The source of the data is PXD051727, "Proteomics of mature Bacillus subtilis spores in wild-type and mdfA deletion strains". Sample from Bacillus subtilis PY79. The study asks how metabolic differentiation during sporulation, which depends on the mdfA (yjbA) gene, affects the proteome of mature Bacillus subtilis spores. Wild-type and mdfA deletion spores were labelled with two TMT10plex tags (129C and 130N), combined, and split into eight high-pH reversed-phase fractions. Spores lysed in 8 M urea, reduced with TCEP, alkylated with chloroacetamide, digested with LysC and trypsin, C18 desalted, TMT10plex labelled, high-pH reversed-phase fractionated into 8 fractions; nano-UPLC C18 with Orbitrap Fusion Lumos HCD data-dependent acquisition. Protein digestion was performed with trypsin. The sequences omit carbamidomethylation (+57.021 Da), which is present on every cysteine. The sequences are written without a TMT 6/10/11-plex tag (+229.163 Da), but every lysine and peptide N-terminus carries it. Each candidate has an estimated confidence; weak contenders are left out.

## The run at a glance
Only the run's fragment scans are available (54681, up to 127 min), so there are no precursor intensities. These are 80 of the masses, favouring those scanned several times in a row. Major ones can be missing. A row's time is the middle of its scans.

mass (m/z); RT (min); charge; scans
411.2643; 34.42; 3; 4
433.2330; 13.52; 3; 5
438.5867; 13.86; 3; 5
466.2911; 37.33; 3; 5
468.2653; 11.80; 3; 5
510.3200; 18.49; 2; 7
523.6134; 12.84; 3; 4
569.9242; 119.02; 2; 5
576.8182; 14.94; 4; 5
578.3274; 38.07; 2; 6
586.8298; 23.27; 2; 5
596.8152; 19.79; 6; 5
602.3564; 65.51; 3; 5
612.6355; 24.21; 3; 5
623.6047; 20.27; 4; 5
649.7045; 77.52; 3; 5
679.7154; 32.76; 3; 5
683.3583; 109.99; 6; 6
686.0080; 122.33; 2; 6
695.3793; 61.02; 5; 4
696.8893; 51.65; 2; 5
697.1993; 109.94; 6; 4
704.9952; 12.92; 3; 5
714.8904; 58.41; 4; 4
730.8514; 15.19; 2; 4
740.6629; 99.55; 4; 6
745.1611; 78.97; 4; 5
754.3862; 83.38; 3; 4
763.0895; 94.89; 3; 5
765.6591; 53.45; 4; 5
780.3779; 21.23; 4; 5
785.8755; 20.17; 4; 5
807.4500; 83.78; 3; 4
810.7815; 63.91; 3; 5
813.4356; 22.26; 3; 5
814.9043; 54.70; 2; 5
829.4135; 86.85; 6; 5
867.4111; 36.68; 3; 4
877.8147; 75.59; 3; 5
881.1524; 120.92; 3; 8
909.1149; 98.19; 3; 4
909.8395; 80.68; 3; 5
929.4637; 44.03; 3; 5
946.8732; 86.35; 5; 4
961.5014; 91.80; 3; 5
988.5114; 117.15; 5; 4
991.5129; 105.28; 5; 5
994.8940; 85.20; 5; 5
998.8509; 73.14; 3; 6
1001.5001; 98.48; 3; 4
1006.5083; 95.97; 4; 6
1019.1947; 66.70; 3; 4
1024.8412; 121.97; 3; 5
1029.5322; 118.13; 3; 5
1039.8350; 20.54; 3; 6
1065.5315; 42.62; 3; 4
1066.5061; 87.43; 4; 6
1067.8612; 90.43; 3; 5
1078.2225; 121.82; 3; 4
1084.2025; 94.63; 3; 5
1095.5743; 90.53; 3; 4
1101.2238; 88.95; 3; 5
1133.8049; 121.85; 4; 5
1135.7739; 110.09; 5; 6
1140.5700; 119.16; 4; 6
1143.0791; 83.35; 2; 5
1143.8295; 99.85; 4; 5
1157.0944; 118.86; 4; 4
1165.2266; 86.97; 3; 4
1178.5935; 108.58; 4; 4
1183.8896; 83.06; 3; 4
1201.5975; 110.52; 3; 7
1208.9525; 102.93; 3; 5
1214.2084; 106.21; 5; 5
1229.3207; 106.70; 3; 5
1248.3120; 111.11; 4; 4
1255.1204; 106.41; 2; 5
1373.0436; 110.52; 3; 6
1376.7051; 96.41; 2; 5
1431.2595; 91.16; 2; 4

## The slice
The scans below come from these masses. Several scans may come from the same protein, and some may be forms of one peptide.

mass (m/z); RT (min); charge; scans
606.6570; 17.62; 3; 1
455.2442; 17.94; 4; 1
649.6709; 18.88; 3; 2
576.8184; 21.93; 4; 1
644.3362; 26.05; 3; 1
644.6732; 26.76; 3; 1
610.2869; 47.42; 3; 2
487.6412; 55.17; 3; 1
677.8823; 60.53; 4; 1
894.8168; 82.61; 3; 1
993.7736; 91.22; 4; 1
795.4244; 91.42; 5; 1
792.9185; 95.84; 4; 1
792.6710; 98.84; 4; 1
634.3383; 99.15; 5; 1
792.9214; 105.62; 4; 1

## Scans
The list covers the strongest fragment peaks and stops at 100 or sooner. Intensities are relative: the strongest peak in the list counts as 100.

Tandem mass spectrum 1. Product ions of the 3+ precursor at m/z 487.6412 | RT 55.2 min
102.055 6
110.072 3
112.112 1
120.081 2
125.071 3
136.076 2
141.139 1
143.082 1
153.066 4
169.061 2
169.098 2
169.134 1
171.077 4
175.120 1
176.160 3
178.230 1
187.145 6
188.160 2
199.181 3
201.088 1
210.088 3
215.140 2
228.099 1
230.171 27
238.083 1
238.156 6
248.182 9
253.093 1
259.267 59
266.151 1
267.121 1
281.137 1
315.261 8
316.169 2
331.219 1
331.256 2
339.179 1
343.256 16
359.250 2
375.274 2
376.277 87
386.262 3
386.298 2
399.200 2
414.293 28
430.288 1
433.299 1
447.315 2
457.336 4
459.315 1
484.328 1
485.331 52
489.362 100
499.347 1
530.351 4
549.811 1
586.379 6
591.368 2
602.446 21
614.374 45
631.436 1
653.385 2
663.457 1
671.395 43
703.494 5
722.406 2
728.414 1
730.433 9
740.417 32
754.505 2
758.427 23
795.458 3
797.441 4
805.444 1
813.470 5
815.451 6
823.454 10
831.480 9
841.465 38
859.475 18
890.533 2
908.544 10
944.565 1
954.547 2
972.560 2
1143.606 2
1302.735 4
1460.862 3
Assigned peaks: 376.277: y1 +K, 489.362: y2 +I, 602.446: y3 +L, 703.494: y4 +T, 343.256: b1 +I, 414.293: b2 +A, 485.331: b3 +A, 614.374: b4 +E, 671.395: b5 +G, 758.427: b6 +S, 859.475: b7 +T, 972.560: b8 +L, 359.250: y1-NH3, 653.385: b5-H2O, 740.417: b6-H2O, 841.465: b7-H2O, 954.547: b8-H2O, 315.261: a1, 386.298: a2, 457.336: a3, 586.379: a4, 730.433: a6, 831.480: a7, 944.565: a8, 143.082: int(AA), 187.145: int(TL-CO), 201.088: int(AE), 215.140: int(TL), 102.055: imm E, 230.171: intact tag
Peptide: IAAEGSTLIK, confident
From: Elongation factor Ts (tsf, P80700)

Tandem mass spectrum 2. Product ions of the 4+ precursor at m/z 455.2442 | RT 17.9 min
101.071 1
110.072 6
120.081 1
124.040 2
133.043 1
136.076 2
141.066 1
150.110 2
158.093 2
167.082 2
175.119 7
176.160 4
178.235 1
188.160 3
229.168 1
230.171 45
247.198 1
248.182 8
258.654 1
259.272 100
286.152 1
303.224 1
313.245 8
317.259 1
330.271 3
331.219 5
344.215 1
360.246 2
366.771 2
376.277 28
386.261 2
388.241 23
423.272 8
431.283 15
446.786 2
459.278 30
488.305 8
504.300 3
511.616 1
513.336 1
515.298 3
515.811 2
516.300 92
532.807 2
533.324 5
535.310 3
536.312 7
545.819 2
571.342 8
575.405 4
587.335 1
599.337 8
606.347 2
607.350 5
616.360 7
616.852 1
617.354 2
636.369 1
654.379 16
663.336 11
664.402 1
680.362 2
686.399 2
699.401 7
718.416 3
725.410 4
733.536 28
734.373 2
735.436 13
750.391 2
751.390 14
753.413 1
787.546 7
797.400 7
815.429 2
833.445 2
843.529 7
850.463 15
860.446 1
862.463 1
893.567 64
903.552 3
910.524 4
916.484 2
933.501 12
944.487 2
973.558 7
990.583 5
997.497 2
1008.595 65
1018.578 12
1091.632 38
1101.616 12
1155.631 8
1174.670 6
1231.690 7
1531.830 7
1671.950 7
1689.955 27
Assigned peaks: 376.277: y1 +K, 733.536: y2 +K, 893.567: y3 +C, 1008.595: y4 +D, 1155.631: y5 +M[Oxidation], 331.219: b1 +T, 388.241: b2 +G, 459.278: b3 +A, 516.300: b4 +G, 663.336: b5 +M[Oxidation], 990.583: y4-H2O, 1091.632: y5-CH4SO, 599.337: b5-CH4SO, 303.224: a1, 360.246: a2, 431.283: a3, 488.305: a4, 133.043: imm C(cam), 230.171: intact tag
Peptide: TGAGM[Oxidation]M[Oxidation]DCKK, confident
From: Elongation factor Ts (tsf, P80700)

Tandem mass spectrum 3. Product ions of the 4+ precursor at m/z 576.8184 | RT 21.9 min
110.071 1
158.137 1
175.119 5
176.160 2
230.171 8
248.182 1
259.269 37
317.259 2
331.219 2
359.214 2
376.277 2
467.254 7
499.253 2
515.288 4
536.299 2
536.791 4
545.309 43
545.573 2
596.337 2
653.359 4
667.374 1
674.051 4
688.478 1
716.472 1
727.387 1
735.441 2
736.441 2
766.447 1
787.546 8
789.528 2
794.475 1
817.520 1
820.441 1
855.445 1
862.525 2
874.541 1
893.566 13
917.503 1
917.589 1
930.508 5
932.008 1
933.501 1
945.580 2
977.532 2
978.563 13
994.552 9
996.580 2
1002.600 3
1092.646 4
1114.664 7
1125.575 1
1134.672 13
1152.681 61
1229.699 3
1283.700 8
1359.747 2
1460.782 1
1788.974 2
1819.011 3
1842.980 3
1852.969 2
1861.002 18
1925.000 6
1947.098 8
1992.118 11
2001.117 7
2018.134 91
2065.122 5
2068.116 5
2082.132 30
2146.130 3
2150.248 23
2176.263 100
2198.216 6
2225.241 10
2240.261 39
Compared with scan 2, this peptide measures about 486.30 Da heavier. The peaks in common include that scan's y1 and y3. Moved by the same mass: scan 2's b1 to 817.520 (b3 here), b2 to 874.541 (b4 here), b3 to 945.580 (b5 here), b4 to 1002.600 (b6 here).
Assigned peaks: 376.277: y1 +K, 893.566: y3 +CK, 359.214: b1 +E, 716.472: b2 +K, 817.520: b3 +T, 874.541: b4 +G, 945.580: b5 +A, 1002.600: b6 +G, 331.219: a1, 688.478: a2, 789.528: a3, 917.589: a5, 230.171: intact tag
Peptide: EKTGAGM[Oxidation]M[Oxidation]DCKK, probable
From: Elongation factor Ts (tsf, P80700)

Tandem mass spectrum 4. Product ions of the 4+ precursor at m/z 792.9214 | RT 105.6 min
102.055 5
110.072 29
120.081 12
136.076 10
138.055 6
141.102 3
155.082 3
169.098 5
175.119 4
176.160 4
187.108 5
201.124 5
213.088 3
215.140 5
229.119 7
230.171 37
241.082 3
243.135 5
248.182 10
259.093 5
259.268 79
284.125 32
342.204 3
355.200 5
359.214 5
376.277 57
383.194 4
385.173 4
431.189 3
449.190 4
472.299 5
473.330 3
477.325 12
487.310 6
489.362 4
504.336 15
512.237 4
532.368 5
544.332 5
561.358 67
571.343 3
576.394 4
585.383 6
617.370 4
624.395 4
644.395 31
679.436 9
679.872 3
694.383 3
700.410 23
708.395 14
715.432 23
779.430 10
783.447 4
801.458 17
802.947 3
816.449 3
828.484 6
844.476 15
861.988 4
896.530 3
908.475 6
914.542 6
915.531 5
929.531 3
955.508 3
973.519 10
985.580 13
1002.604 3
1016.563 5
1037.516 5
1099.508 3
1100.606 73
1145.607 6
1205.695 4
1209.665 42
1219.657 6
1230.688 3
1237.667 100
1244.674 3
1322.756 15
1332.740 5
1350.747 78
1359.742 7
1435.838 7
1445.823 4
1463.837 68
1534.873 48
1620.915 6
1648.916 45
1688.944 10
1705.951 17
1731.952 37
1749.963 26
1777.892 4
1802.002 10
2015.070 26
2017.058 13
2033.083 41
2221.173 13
Assigned peaks: 376.277: y1 +K, 504.336: y2 +Q, 561.358: y3 +G, 708.395: y4 +M[Oxidation], 779.430: y5 +A, 908.475: y6 +E, 1037.516: y7 +E, 359.214: b1 +E, 472.299: b2 +L, 585.383: b3 +L, 700.410: b4 +N[Deamidated], 801.458: b5 +T, 914.542: b6 +L, 985.580: b7 +A, 1100.606: b8 +D, 1237.667: b9 +H, 1350.747: b10 +L, 1463.837: b11 +L, 1534.873: b12 +A, 1648.916: b13 +N, 1749.963: b14 +T, 2033.083: b17 +PAD, 487.310: y2-NH3, 544.332: y3-NH3, 644.395: y4-CH4SO, 715.432: y5-CH4SO, 844.476: y6-CH4SO, 973.519: y7-CH4SO, 783.447: b5-H2O, 896.530: b6-H2O, 1219.657: b9-H2O, 1332.740: b10-H2O, 1445.823: b11-H2O, 816.449: b13-NH3^2, 1731.952: b14-H2O, 2015.070: b17-H2O, 1209.665: a9, 1322.756: a10, 1435.838: a11, 1620.915: a13, 141.102: int(PA-CO), 169.098: int(PA), 201.124: int(LN[Deamidated]-CO), 215.140: int(TL), 229.119: int(LN[Deamidated]), 241.082: int(EE-H2O), 259.093: int(EE), 284.125: int(PAD), 342.204: int(LLN[Deamidated]), 383.194: int(PADV), 385.173: int(TPAD), 512.237: int(PADVE), 102.055: imm E, 110.072: imm H, 230.171: intact tag
Peptide: ELLN[Deamidated]TLADHLLANTPADVEEAM[Oxidation]GQK, confident
From: Elongation factor Ts (tsf, P80700)

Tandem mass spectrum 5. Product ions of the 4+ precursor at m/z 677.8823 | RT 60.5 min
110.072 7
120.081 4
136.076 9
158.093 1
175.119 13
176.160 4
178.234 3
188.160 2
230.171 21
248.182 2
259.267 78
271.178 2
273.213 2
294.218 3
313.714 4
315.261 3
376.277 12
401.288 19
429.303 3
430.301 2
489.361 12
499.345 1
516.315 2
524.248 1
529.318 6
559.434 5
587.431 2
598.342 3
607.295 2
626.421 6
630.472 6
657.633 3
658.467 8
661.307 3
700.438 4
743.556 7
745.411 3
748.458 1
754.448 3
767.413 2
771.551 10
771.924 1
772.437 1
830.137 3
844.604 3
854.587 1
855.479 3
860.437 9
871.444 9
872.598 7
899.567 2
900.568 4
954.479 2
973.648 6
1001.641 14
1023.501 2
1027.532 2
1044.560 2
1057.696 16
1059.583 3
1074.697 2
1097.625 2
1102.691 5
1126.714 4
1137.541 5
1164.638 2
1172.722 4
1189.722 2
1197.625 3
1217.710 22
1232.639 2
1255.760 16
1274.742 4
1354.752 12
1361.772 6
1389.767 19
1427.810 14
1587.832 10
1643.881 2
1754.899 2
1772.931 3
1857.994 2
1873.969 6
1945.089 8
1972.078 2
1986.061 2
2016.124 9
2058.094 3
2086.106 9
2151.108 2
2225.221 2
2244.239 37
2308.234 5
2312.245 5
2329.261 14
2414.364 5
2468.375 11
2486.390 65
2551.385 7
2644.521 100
Assigned peaks: 175.119: y1 +R, 401.288: y3 +LL, 516.315: y4 +D, 700.438: y6 +AI, 1057.696: y7 +K, 1172.722: y8 +D, 587.431: b1 +K, 294.218: b1^2, 658.467: b2 +A, 771.551: b3 +L, 872.598: b4 +T, 1001.641: b5 +E, 1102.691: b6 +T, 1217.710: b7 +D, 1274.742: b8 +G, 1389.767: b9 +D, 2308.234: b15, 158.093: y1-NH3, 271.178: y2-NH3, 1255.760: y9-CH4SO, 1427.810: y11-CH4SO, 1643.881: y13-CH4SO, 1772.931: y14-CH4SO, 1873.969: y15-CH4SO, 2058.094: y17-CH4SO, 854.587: b4-H2O, 1587.832: b11-CH4SO, 1945.089: b12-CH4SO, 2016.124: b13-CH4SO, 2244.239: b15-CH4SO, 559.434: a1, 630.472: a2, 743.556: a3, 844.604: a4, 973.648: a5, 1074.697: a6, 1189.722: a7, 1361.772: a9, 230.171: intact tag
Peptide: KALTETDGDM[Oxidation]DKAIDLLR, confident
From: Elongation factor Ts (tsf, P80700)

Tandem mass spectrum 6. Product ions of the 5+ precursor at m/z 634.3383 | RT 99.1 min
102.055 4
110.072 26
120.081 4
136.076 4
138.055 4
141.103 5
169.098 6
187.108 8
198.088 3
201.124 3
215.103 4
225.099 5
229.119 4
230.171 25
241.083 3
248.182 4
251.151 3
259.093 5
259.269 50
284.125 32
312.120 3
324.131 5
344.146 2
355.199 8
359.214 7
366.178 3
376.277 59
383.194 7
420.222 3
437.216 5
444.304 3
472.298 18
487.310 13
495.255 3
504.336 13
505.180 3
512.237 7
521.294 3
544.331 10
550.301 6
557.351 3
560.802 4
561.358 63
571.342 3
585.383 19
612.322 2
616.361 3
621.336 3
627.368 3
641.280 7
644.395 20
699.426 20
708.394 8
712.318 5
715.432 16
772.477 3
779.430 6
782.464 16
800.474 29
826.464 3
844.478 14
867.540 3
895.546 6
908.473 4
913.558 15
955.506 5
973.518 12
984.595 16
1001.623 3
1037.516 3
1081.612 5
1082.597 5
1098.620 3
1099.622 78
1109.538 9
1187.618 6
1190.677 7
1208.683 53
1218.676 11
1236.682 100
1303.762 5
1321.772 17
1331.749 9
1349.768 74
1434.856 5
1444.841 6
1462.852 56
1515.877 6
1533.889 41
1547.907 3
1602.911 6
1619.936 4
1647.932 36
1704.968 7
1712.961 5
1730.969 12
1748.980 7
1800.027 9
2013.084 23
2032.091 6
Relative to scan 4, this peptide measures about 1.00 Da lighter. Shared peaks include scan 4's b3, y1, y2, y3, y4, y5, y6 and y7. Moved by the same mass: that scan's b5 to 800.474, b6 to 913.558, b7 to 984.595, b8 to 1099.622, b9 to 1236.682.
Assigned peaks: 376.277: y1 +K, 504.336: y2 +Q, 561.358: y3 +G, 708.394: y4 +M[Oxidation], 779.430: y5 +A, 908.473: y6 +E, 1037.516: y7 +E, 359.214: b1 +E, 472.298: b2 +L, 585.383: b3 +L, 699.426: b4 +N, 800.474: b5 +T, 913.558: b6 +L, 984.595: b7 +A, 1099.622: b8 +D, 1236.682: b9 +H, 1349.768: b10 +L, 1462.852: b11 +L, 1533.889: b12 +A, 1647.932: b13 +N, 1748.980: b14 +T, 2032.091: b17 +PAD, 487.310: y2-NH3, 544.331: y3-NH3, 644.395: y4-CH4SO, 715.432: y5-CH4SO, 844.478: y6-CH4SO, 973.518: y7-CH4SO, 1187.618: y9-CH4SO, 782.464: b5-H2O, 895.546: b6-H2O, 1081.612: b8-H2O, 1082.597: b8-NH3, 1218.676: b9-H2O, 1331.749: b10-H2O, 1444.841: b11-H2O, 1515.877: b12-H2O, 1730.969: b14-H2O, 444.304: a2, 772.477: a5, 1208.683: a9, 1321.772: a10, 1434.856: a11, 1619.936: a13, 141.103: int(PA-CO), 169.098: int(PA), 187.108: int(DV-CO), 201.124: int(VE-CO), 215.103: int(DV), 229.119: int(VE), 241.083: int(EE-H2O), 251.151: int(HL), 259.093: int(EE), 284.125: int(PAD), 324.131: int(ADH), 344.146: int(DVE), 366.178: int(DHL), 383.194: int(PADV), 437.216: int(LADH), 512.237: int(PADVE), 641.280: int(PADVEE), 102.055: imm E, 110.072: imm H, 230.171: intact tag
Peptide: ELLNTLADHLLANTPADVEEAM[Oxidation]GQK, confident
From: Elongation factor Ts (tsf, P80700)

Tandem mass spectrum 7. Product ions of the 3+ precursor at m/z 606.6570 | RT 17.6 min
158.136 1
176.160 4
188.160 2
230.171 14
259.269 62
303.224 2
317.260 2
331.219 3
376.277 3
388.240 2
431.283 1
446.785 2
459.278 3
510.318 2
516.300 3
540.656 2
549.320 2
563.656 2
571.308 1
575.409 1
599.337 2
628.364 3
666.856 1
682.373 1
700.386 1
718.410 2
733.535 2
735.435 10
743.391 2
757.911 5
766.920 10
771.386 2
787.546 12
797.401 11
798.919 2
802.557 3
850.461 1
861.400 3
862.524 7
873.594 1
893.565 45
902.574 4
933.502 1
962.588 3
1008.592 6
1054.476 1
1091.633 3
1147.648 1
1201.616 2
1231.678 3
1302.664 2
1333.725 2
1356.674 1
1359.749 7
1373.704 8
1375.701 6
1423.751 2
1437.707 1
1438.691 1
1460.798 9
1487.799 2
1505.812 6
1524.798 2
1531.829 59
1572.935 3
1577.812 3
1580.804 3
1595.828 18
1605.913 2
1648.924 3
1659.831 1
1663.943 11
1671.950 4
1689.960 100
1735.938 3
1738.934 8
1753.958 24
The same neutral mass as scan 2, at another charge and at about the same time. The peaks in common include scan 2's b1, b2, b3, b4, y1, y2, y3 and y4.
Assigned peaks: 376.277: y1 +K, 733.535: y2 +K, 893.565: y3 +C, 1008.592: y4 +D, 1302.664: y6 +M[Oxidation]M[Oxidation], 331.219: b1 +T, 388.240: b2 +G, 459.278: b3 +A, 516.300: b4 +G, 1091.633: y5-CH4SO, 1423.751: y9-CH4SO, 599.337: b5-CH4SO, 861.400: b7-CH4SO, 303.224: a1, 431.283: a3, 230.171: intact tag
Peptide: TGAGM[Oxidation]M[Oxidation]DCKK, probable
From: Elongation factor Ts (tsf, P80700)

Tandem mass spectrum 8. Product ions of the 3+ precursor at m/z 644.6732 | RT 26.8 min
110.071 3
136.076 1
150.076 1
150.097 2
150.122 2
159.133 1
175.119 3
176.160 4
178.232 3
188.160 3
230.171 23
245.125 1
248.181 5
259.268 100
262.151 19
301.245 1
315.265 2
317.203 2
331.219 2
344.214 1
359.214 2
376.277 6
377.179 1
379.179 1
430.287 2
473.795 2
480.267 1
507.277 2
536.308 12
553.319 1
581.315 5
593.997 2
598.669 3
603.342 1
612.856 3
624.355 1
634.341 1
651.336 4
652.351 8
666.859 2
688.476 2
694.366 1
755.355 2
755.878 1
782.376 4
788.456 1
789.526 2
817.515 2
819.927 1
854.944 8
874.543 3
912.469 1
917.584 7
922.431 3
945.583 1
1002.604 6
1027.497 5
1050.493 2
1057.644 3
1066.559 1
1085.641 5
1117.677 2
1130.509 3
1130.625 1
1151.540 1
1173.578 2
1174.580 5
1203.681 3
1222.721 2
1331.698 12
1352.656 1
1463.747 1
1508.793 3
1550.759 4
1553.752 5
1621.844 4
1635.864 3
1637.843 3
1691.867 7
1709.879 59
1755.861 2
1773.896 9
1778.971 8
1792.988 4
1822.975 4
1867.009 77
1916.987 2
Assigned peaks: 376.277: y1 +K, 536.308: y2 +C, 651.336: y3 +D, 782.376: y4 +M, 359.214: b1 +E, 817.515: b3 +KT, 874.543: b4 +G, 945.583: b5 +A, 1002.604: b6 +G, 922.431: y6-CH4SO, 1050.493: y8-CH4SO, 1151.540: y9-CH4SO, 1508.793: y10-CH4SO, 1085.641: b7-CH4SO, 1331.698: b9-CH4SO, 331.219: a1, 688.476: a2, 789.526: a3, 917.584: a5, 230.171: intact tag
Peptide: EKTGAGM[Oxidation]MDCK isolated at M+1, probable
From: Elongation factor Ts (tsf, P80700)

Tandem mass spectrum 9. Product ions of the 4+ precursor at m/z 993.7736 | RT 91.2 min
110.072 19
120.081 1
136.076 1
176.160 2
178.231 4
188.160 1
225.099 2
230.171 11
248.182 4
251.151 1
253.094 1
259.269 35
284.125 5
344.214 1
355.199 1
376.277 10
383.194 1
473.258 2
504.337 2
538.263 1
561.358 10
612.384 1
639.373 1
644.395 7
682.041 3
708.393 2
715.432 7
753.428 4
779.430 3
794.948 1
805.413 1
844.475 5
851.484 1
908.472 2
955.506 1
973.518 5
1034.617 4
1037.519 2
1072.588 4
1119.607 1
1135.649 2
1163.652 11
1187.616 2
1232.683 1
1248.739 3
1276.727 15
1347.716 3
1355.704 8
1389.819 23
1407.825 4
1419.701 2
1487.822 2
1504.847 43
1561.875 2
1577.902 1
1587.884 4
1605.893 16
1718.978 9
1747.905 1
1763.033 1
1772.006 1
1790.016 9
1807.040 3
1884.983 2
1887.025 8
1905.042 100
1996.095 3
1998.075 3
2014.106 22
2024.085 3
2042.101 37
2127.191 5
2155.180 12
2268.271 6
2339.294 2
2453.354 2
Relative to scan 6, the neutral mass is about 804.41 Da heavier. The peaks in common include that scan's y1, y2, y3, y4, y5, y6 and y7. Moved by the same mass: that scan's b2 to 1276.727 (b7 here), b3 to 1389.819 (b8 here).
Assigned peaks: 376.277: y1 +K, 504.337: y2 +Q, 561.358: y3 +G, 708.393: y4 +M[Oxidation], 779.430: y5 +A, 908.472: y6 +E, 1037.519: y7 +E, 1419.701: y11, 344.214: b1 +N, 473.258: b2 +E, 1034.617: b5 +GFK, 1163.652: b6 +E, 1276.727: b7 +L, 1389.819: b8 +L, 644.395: y4-CH4SO, 715.432: y5-CH4SO, 844.475: y6-CH4SO, 973.518: y7-CH4SO, 1072.588: y8-CH4SO, 1187.616: y9-CH4SO, 1355.704: y11-CH4SO, 1587.884: b10-NH3, 1772.006: b12-NH3, 1887.025: b13-NH3, 2024.085: b14-NH3, 1135.649: a6, 1248.739: a7, 284.125: int(PAD), 383.194: int(PADV), 110.072: imm H, 120.081: imm F, 230.171: intact tag
Peptide: NEGFKELLNTLADHLLANTPADVEEAM[Oxidation]GQK, probable
From: Elongation factor Ts (tsf, P80700)

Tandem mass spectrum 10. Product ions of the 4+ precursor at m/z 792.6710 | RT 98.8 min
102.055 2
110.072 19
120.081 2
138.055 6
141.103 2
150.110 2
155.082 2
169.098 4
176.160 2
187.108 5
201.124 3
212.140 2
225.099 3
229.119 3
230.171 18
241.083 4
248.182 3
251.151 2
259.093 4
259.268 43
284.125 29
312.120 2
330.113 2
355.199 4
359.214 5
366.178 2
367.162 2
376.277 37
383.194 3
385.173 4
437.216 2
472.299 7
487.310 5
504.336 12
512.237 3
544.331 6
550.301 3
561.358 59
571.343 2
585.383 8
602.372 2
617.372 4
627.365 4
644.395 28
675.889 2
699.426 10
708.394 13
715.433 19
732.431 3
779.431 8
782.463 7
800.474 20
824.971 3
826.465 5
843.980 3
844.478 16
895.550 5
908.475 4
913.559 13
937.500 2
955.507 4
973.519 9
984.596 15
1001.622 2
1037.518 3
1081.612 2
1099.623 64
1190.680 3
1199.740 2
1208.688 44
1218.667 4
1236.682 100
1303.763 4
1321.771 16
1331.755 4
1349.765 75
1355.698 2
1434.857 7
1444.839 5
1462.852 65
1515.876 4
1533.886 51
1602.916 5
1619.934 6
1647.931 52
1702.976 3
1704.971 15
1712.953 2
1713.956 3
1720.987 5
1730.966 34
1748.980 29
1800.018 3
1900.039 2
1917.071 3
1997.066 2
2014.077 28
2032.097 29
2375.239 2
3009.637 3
Same neutral mass as scan 6, in a different charge state and at about the same time. The peaks in common include scan 6's b17, y1, y2, y3, y4, y5, y6 and y7.
Assigned peaks: 376.277: y1 +K, 504.336: y2 +Q, 561.358: y3 +G, 708.394: y4 +M[Oxidation], 779.431: y5 +A, 908.475: y6 +E, 1037.518: y7 +E, 359.214: b1 +E, 472.299: b2 +L, 585.383: b3 +L, 699.426: b4 +N, 800.474: b5 +T, 913.559: b6 +L, 984.596: b7 +A, 1099.623: b8 +D, 1236.682: b9 +H, 1349.765: b10 +L, 1462.852: b11 +L, 1533.886: b12 +A, 1647.931: b13 +N, 1748.980: b14 +T, 1917.071: b16 +PA, 2032.097: b17 +D, 487.310: y2-NH3, 544.331: y3-NH3, 644.395: y4-CH4SO, 715.433: y5-CH4SO, 844.478: y6-CH4SO, 973.519: y7-CH4SO, 1355.698: y11-CH4SO, 782.463: b5-H2O, 895.550: b6-H2O, 1081.612: b8-H2O, 1218.667: b9-H2O, 1331.755: b10-H2O, 1444.839: b11-H2O, 1515.876: b12-H2O, 1730.966: b14-H2O, 1900.039: b16-NH3, 2014.077: b17-H2O, 1208.688: a9, 1321.771: a10, 1434.857: a11, 1619.934: a13, 1720.987: a14, 141.103: int(PA-CO), 169.098: int(PA), 201.124: int(VE-CO), 229.119: int(VE), 241.083: int(EE-H2O), 251.151: int(HL), 259.093: int(EE), 284.125: int(PAD), 366.178: int(DHL), 383.194: int(PADV), 385.173: int(TPAD), 437.216: int(LADH), 512.237: int(PADVE), 102.055: imm E, 110.072: imm H, 230.171: intact tag
Peptide: ELLNTLADHLLANTPADVEEAM[Oxidation]GQK, confident
From: Elongation factor Ts (tsf, P80700)

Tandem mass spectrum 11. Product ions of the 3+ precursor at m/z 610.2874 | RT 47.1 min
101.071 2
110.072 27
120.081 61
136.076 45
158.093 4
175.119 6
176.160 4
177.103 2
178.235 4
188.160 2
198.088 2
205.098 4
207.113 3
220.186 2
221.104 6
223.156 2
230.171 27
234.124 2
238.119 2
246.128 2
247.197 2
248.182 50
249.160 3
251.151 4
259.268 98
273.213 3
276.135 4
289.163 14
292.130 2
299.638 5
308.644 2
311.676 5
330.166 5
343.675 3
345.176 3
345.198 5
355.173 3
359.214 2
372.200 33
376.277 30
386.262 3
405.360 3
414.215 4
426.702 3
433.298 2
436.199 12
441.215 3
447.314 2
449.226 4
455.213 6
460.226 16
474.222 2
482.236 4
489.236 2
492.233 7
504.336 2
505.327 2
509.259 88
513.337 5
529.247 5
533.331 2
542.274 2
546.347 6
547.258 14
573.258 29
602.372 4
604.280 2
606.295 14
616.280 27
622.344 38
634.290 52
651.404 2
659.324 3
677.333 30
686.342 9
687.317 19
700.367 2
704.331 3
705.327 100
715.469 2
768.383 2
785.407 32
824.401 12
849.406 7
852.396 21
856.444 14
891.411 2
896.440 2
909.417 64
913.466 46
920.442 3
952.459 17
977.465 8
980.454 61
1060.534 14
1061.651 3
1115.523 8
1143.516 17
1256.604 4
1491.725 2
Assigned peaks: 175.119: y1 +R, 289.163: y3 +GG, 436.199: y4 +M[Oxidation], 573.258: y5 +H, 686.342: y6 +L, 343.675: y6^2, 849.406: y7 +Y, 920.442: y8 +A, 977.465: y9 +G, 489.236: y9^2, 345.198: b1 +D, 460.226: b2 +D, 547.258: b3 +S, 634.290: b4 +S, 705.327: b5 +A, 852.396: b6 +F, 909.417: b7 +G, 980.454: b8 +A, 1143.516: b9 +Y, 1256.604: b10 +L, 158.093: y1-NH3, 372.200: y4-CH4SO, 509.259: y5-CH4SO, 622.344: y6-CH4SO, 311.676: y6-CH4SO^2, 785.407: y7-CH4SO, 856.444: y8-CH4SO, 913.466: y9-CH4SO, 1060.534: y10-CH4SO, 529.247: b3-H2O, 616.280: b4-H2O, 687.317: b5-H2O, 891.411: b7-H2O, 606.295: a4, 677.333: a5, 824.401: a6, 952.459: a8, 1115.523: a9, 604.280: precursor-H2O^3, 177.103: int(FG-CO), 205.098: int(FG), 223.156: int(LH-CO), 251.151: int(LH), 276.135: int(AFG), 292.130: int(GAY), 414.215: int(YLH), 110.072: imm H, 120.081: imm F, 136.076: imm Y, 230.171: intact tag
Peptide: DDSSAFGAYLHM[Oxidation]GGR, confident
From: Elongation factor Ts (tsf, P80700)

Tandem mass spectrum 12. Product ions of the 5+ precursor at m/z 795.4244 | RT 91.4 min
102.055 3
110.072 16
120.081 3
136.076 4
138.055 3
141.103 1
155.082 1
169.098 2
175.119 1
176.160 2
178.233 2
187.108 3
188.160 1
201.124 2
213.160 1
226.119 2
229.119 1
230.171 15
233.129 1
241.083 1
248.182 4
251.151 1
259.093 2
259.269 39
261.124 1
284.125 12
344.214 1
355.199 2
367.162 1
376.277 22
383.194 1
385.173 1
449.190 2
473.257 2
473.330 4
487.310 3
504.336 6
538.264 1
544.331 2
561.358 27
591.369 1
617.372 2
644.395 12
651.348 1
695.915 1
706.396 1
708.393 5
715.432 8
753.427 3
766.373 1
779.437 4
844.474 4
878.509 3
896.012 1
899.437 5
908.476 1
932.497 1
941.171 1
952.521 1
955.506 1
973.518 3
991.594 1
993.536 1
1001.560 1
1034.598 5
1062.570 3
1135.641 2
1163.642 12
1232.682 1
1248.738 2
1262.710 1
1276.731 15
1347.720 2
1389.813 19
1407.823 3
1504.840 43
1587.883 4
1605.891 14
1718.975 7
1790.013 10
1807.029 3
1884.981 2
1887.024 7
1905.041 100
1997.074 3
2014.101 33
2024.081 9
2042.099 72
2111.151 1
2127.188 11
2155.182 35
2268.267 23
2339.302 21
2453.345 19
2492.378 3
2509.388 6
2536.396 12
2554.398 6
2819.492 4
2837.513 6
Compared with scan 9, the neutral mass is about 1.02 Da heavier. Shared peaks include that scan's b7, b8, y1, y2, y3, y4, y5 and y6.
Assigned peaks: 376.277: y1 +K, 504.336: y2 +Q, 561.358: y3 +G, 708.393: y4 +M[Oxidation], 779.437: y5 +A, 908.476: y6 +E, 344.214: b1 +N, 473.257: b2 +E, 1034.598: b5 +GFK, 1163.642: b6 +E, 1276.731: b7 +L, 1389.813: b8 +L, 1504.840: b9 +N[Deamidated], 1605.891: b10 +T, 1718.975: b11 +L, 1790.013: b12 +A, 1905.041: b13 +D, 2042.099: b14 +H, 2155.182: b15 +L, 2268.267: b16 +L, 2339.302: b17 +A, 2453.345: b18 +N, 2554.398: b19 +T, 2837.513: b22 +PAD, 487.310: y2-NH3, 544.331: y3-NH3, 644.395: y4-CH4SO, 715.432: y5-CH4SO, 844.474: y6-CH4SO, 973.518: y7-CH4SO, 1587.883: b10-H2O, 1887.024: b13-H2O, 2024.081: b14-H2O, 2536.396: b19-H2O, 2819.492: b22-H2O, 1248.738: a7, 2014.101: a14, 2127.188: a15, 141.103: int(PA-CO), 169.098: int(PA), 201.124: int(LN[Deamidated]-CO), 229.119: int(LN[Deamidated]), 241.083: int(EE-H2O), 251.151: int(HL), 259.093: int(EE), 284.125: int(PAD), 383.194: int(PADV), 385.173: int(TPAD), 102.055: imm E, 110.072: imm H, 120.081: imm F, 230.171: intact tag
Peptide: NEGFKELLN[Deamidated]TLADHLLANTPADVEEAM[Oxidation]GQK, confident
From: Elongation factor Ts (tsf, P80700)

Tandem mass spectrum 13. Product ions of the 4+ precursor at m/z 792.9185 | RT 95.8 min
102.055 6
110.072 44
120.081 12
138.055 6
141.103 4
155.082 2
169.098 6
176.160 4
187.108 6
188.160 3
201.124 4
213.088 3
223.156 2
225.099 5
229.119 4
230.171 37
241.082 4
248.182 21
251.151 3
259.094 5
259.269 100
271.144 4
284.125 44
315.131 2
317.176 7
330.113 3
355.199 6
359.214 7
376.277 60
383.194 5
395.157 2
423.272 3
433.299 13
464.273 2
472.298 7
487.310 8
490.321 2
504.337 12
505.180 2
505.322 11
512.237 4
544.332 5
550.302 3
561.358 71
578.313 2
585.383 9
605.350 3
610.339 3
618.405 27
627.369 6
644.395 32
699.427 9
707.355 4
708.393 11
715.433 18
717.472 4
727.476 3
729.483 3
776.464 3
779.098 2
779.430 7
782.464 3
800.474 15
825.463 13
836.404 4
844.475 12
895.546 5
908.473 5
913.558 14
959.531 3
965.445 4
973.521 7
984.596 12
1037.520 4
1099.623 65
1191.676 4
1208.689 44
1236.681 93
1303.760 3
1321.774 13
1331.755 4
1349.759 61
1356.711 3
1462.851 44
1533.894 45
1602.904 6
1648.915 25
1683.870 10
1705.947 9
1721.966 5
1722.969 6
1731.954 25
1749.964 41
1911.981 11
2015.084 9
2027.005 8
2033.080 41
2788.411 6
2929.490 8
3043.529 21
The same precursor as scan 4, but 10 min earlier. A modification may sit on another residue here, which would move the fragments between the two sites. The peaks in common include that scan's b17, y1, y2, y3, y4, y5, y6 and y7.
Assigned peaks: 376.277: y1 +K, 504.337: y2 +Q, 561.358: y3 +G, 708.393: y4 +M[Oxidation], 779.430: y5 +A, 908.473: y6 +E, 1037.520: y7 +E, 359.214: b1 +E, 472.298: b2 +L, 585.383: b3 +L, 699.427: b4 +N, 800.474: b5 +T, 913.558: b6 +L, 984.596: b7 +A, 1099.623: b8 +D, 1236.681: b9 +H, 1349.759: b10 +L, 1462.851: b11 +L, 1533.894: b12 +A, 1648.915: b13 +N[Deamidated], 1749.964: b14 +T, 959.531: b16^2 +PA, 2033.080: b17 +D, 487.310: y2-NH3, 544.332: y3-NH3, 644.395: y4-CH4SO, 715.433: y5-CH4SO, 844.475: y6-CH4SO, 973.521: y7-CH4SO, 782.464: b5-H2O, 895.546: b6-H2O, 1331.755: b10-H2O, 1731.954: b14-H2O, 2015.084: b17-H2O, 1208.689: a9, 1321.774: a10, 1721.966: a14, 141.103: int(PA-CO), 169.098: int(PA), 201.124: int(VE-CO), 223.156: int(HL-CO), 229.119: int(VE), 241.082: int(EE-H2O), 251.151: int(HL), 259.094: int(EE), 284.125: int(PAD), 383.194: int(PADV), 512.237: int(PADVE), 102.055: imm E, 110.072: imm H, 230.171: intact tag, 1722.969: a14 isotope
Peptide: ELLNTLADHLLAN[Deamidated]TPADVEEAM[Oxidation]GQK, confident
From: Elongation factor Ts (tsf, P80700)

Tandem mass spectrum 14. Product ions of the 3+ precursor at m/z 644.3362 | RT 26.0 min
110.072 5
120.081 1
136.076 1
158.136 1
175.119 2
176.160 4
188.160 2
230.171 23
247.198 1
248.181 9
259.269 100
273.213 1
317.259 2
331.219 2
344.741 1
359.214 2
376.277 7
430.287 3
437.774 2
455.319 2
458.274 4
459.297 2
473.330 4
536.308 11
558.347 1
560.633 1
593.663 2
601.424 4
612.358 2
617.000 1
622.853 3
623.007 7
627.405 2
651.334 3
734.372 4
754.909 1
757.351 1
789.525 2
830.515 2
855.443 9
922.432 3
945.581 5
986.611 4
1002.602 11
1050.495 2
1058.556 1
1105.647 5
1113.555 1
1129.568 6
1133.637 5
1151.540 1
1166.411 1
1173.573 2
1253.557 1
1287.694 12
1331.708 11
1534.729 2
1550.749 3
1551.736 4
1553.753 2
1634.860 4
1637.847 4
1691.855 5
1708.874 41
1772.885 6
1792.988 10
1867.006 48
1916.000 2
Compared with scan 3, the neutral mass is about 373.26 Da lighter. The peaks in common include that scan's b1, b5, b6 and y1.
Assigned peaks: 376.277: y1 +K, 536.308: y2 +C, 651.334: y3 +D, 359.214: b1 +E, 437.774: b4^2 +KTG, 945.581: b5 +A, 1002.602: b6 +G, 1133.637: b7 +M, 734.372: y4-CH4SO, 922.432: y6-CH4SO, 1050.495: y8-CH4SO, 1151.540: y9-CH4SO, 1331.708: b9-CH4SO, 331.219: a1, 789.525: a3, 1105.647: a7, 623.007: precursor-CH4SO^3, 230.171: intact tag
Peptide: EKTGAGMM[Oxidation]DCK, probable
From: Elongation factor Ts (tsf, P80700)

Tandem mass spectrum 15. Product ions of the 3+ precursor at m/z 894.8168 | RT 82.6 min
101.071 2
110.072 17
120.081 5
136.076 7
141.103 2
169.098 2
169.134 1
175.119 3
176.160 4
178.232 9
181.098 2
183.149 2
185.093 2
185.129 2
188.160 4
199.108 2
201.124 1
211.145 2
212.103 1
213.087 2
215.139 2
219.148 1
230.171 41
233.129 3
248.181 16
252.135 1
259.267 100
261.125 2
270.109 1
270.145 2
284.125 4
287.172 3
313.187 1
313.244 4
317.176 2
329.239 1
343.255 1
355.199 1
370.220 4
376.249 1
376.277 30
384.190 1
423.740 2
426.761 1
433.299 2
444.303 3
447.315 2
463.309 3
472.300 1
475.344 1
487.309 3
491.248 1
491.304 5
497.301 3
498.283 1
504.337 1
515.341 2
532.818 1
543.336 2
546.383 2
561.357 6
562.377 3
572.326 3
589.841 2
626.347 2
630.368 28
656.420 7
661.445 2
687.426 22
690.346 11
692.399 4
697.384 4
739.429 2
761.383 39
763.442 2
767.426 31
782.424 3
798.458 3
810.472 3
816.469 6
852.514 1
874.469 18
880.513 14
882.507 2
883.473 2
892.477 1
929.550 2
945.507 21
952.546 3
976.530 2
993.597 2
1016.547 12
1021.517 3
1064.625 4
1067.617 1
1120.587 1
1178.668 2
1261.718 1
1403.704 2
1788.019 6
Compared with scan 10, the neutral mass is about 485.23 Da lighter. The peaks in common include that scan's y1, y2 and y3.
Assigned peaks: 376.277: y1 +K, 504.337: y2 +Q, 561.357: y3 +G, 692.399: y4 +M, 763.442: y5 +A, 892.477: y6 +E, 1021.517: y7 +E, 1120.587: y8 +V, 1403.704: y11 +PAD, 444.303: b2 +TL, 515.341: b3 +A, 630.368: b4 +D, 767.426: b5 +H, 880.513: b6 +L, 993.597: b7 +L, 497.301: b7^2, 1064.625: b8 +A, 532.818: b8^2, 1178.668: b9 +N, 589.841: b9^2, 487.309: y2-NH3, 874.469: y6-H2O, 1261.718: b10-H2O, 739.429: a5, 852.514: a6, 252.135: int(TPA-H2O), 270.145: int(TPA), 284.125: int(PAD), 384.190: int(ANTP), 101.071: imm Q, 110.072: imm H, 230.171: intact tag
Peptide: TLADHLLANTPADVEEAMGQK, confident
From: Elongation factor Ts (tsf, P80700)

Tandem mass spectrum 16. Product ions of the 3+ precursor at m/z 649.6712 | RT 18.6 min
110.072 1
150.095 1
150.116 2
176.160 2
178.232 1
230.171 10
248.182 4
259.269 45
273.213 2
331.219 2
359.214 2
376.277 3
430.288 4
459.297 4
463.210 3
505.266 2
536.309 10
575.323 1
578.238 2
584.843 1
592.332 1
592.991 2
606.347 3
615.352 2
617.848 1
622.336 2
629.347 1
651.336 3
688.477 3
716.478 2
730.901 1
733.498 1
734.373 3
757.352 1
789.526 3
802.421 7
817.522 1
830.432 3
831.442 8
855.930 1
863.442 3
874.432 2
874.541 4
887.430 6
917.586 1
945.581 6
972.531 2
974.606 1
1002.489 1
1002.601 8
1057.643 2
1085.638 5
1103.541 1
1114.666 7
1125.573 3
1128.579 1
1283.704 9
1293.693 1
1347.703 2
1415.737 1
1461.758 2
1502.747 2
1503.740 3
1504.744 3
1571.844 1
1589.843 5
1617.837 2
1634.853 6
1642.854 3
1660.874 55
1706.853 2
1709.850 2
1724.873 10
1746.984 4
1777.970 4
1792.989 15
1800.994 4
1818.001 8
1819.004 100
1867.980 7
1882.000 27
Relative to scan 14, this peptide measures about 16.01 Da heavier. The peaks in common include that scan's b1, b5, b6, y1, y2 and y3.
Assigned peaks: 376.277: y1 +K, 536.309: y2 +C, 651.336: y3 +D, 359.214: b1 +E, 716.478: b2 +K, 817.522: b3 +T, 874.541: b4 +G, 945.581: b5 +A, 1002.601: b6 +G, 575.323: b7^2 +M[Oxidation], 734.373: y4-CH4SO, 1085.638: b7-CH4SO, 1347.703: b9-CH4SO, 331.219: a1, 688.477: a2, 789.526: a3, 917.586: a5, 974.606: a6, 230.171: intact tag
Peptide: EKTGAGM[Oxidation]M[Oxidation]DCK, probable
From: Elongation factor Ts (tsf, P80700)

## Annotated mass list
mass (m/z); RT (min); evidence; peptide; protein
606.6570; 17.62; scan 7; TGAGM[Oxidation]M[Oxidation]DCKK; tsf
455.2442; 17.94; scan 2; TGAGM[Oxidation]M[Oxidation]DCKK; tsf
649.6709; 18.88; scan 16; EKTGAGM[Oxidation]M[Oxidation]DCK; tsf
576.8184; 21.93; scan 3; EKTGAGM[Oxidation]M[Oxidation]DCKK; tsf
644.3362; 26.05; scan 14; EKTGAGMM[Oxidation]DCK; tsf
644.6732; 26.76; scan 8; EKTGAGM[Oxidation]MDCK isolated at M+1; tsf
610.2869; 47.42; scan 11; DDSSAFGAYLHM[Oxidation]GGR; tsf
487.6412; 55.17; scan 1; IAAEGSTLIK; tsf
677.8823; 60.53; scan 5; KALTETDGDM[Oxidation]DKAIDLLR; tsf
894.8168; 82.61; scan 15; TLADHLLANTPADVEEAMGQK; tsf
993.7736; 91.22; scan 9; NEGFKELLNTLADHLLANTPADVEEAM[Oxidation]GQK; tsf
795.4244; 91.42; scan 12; NEGFKELLN[Deamidated]TLADHLLANTPADVEEAM[Oxidation]GQK; tsf
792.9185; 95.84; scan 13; ELLNTLADHLLAN[Deamidated]TPADVEEAM[Oxidation]GQK; tsf
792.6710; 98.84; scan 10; ELLNTLADHLLANTPADVEEAM[Oxidation]GQK; tsf
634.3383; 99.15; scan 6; ELLNTLADHLLANTPADVEEAM[Oxidation]GQK; tsf
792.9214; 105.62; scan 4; ELLN[Deamidated]TLADHLLANTPADVEEAM[Oxidation]GQK; tsf

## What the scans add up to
- Scans 1, 2, 3, 4, 5, 6, 7, 8, 9, 10, 11, 12, 13, 14, 15 and 16: 9 peptides of Elongation factor Ts (tsf, P80700). These scans cover residues 13-41, 55-64, 85-114 and 147-161 of its 293 residues.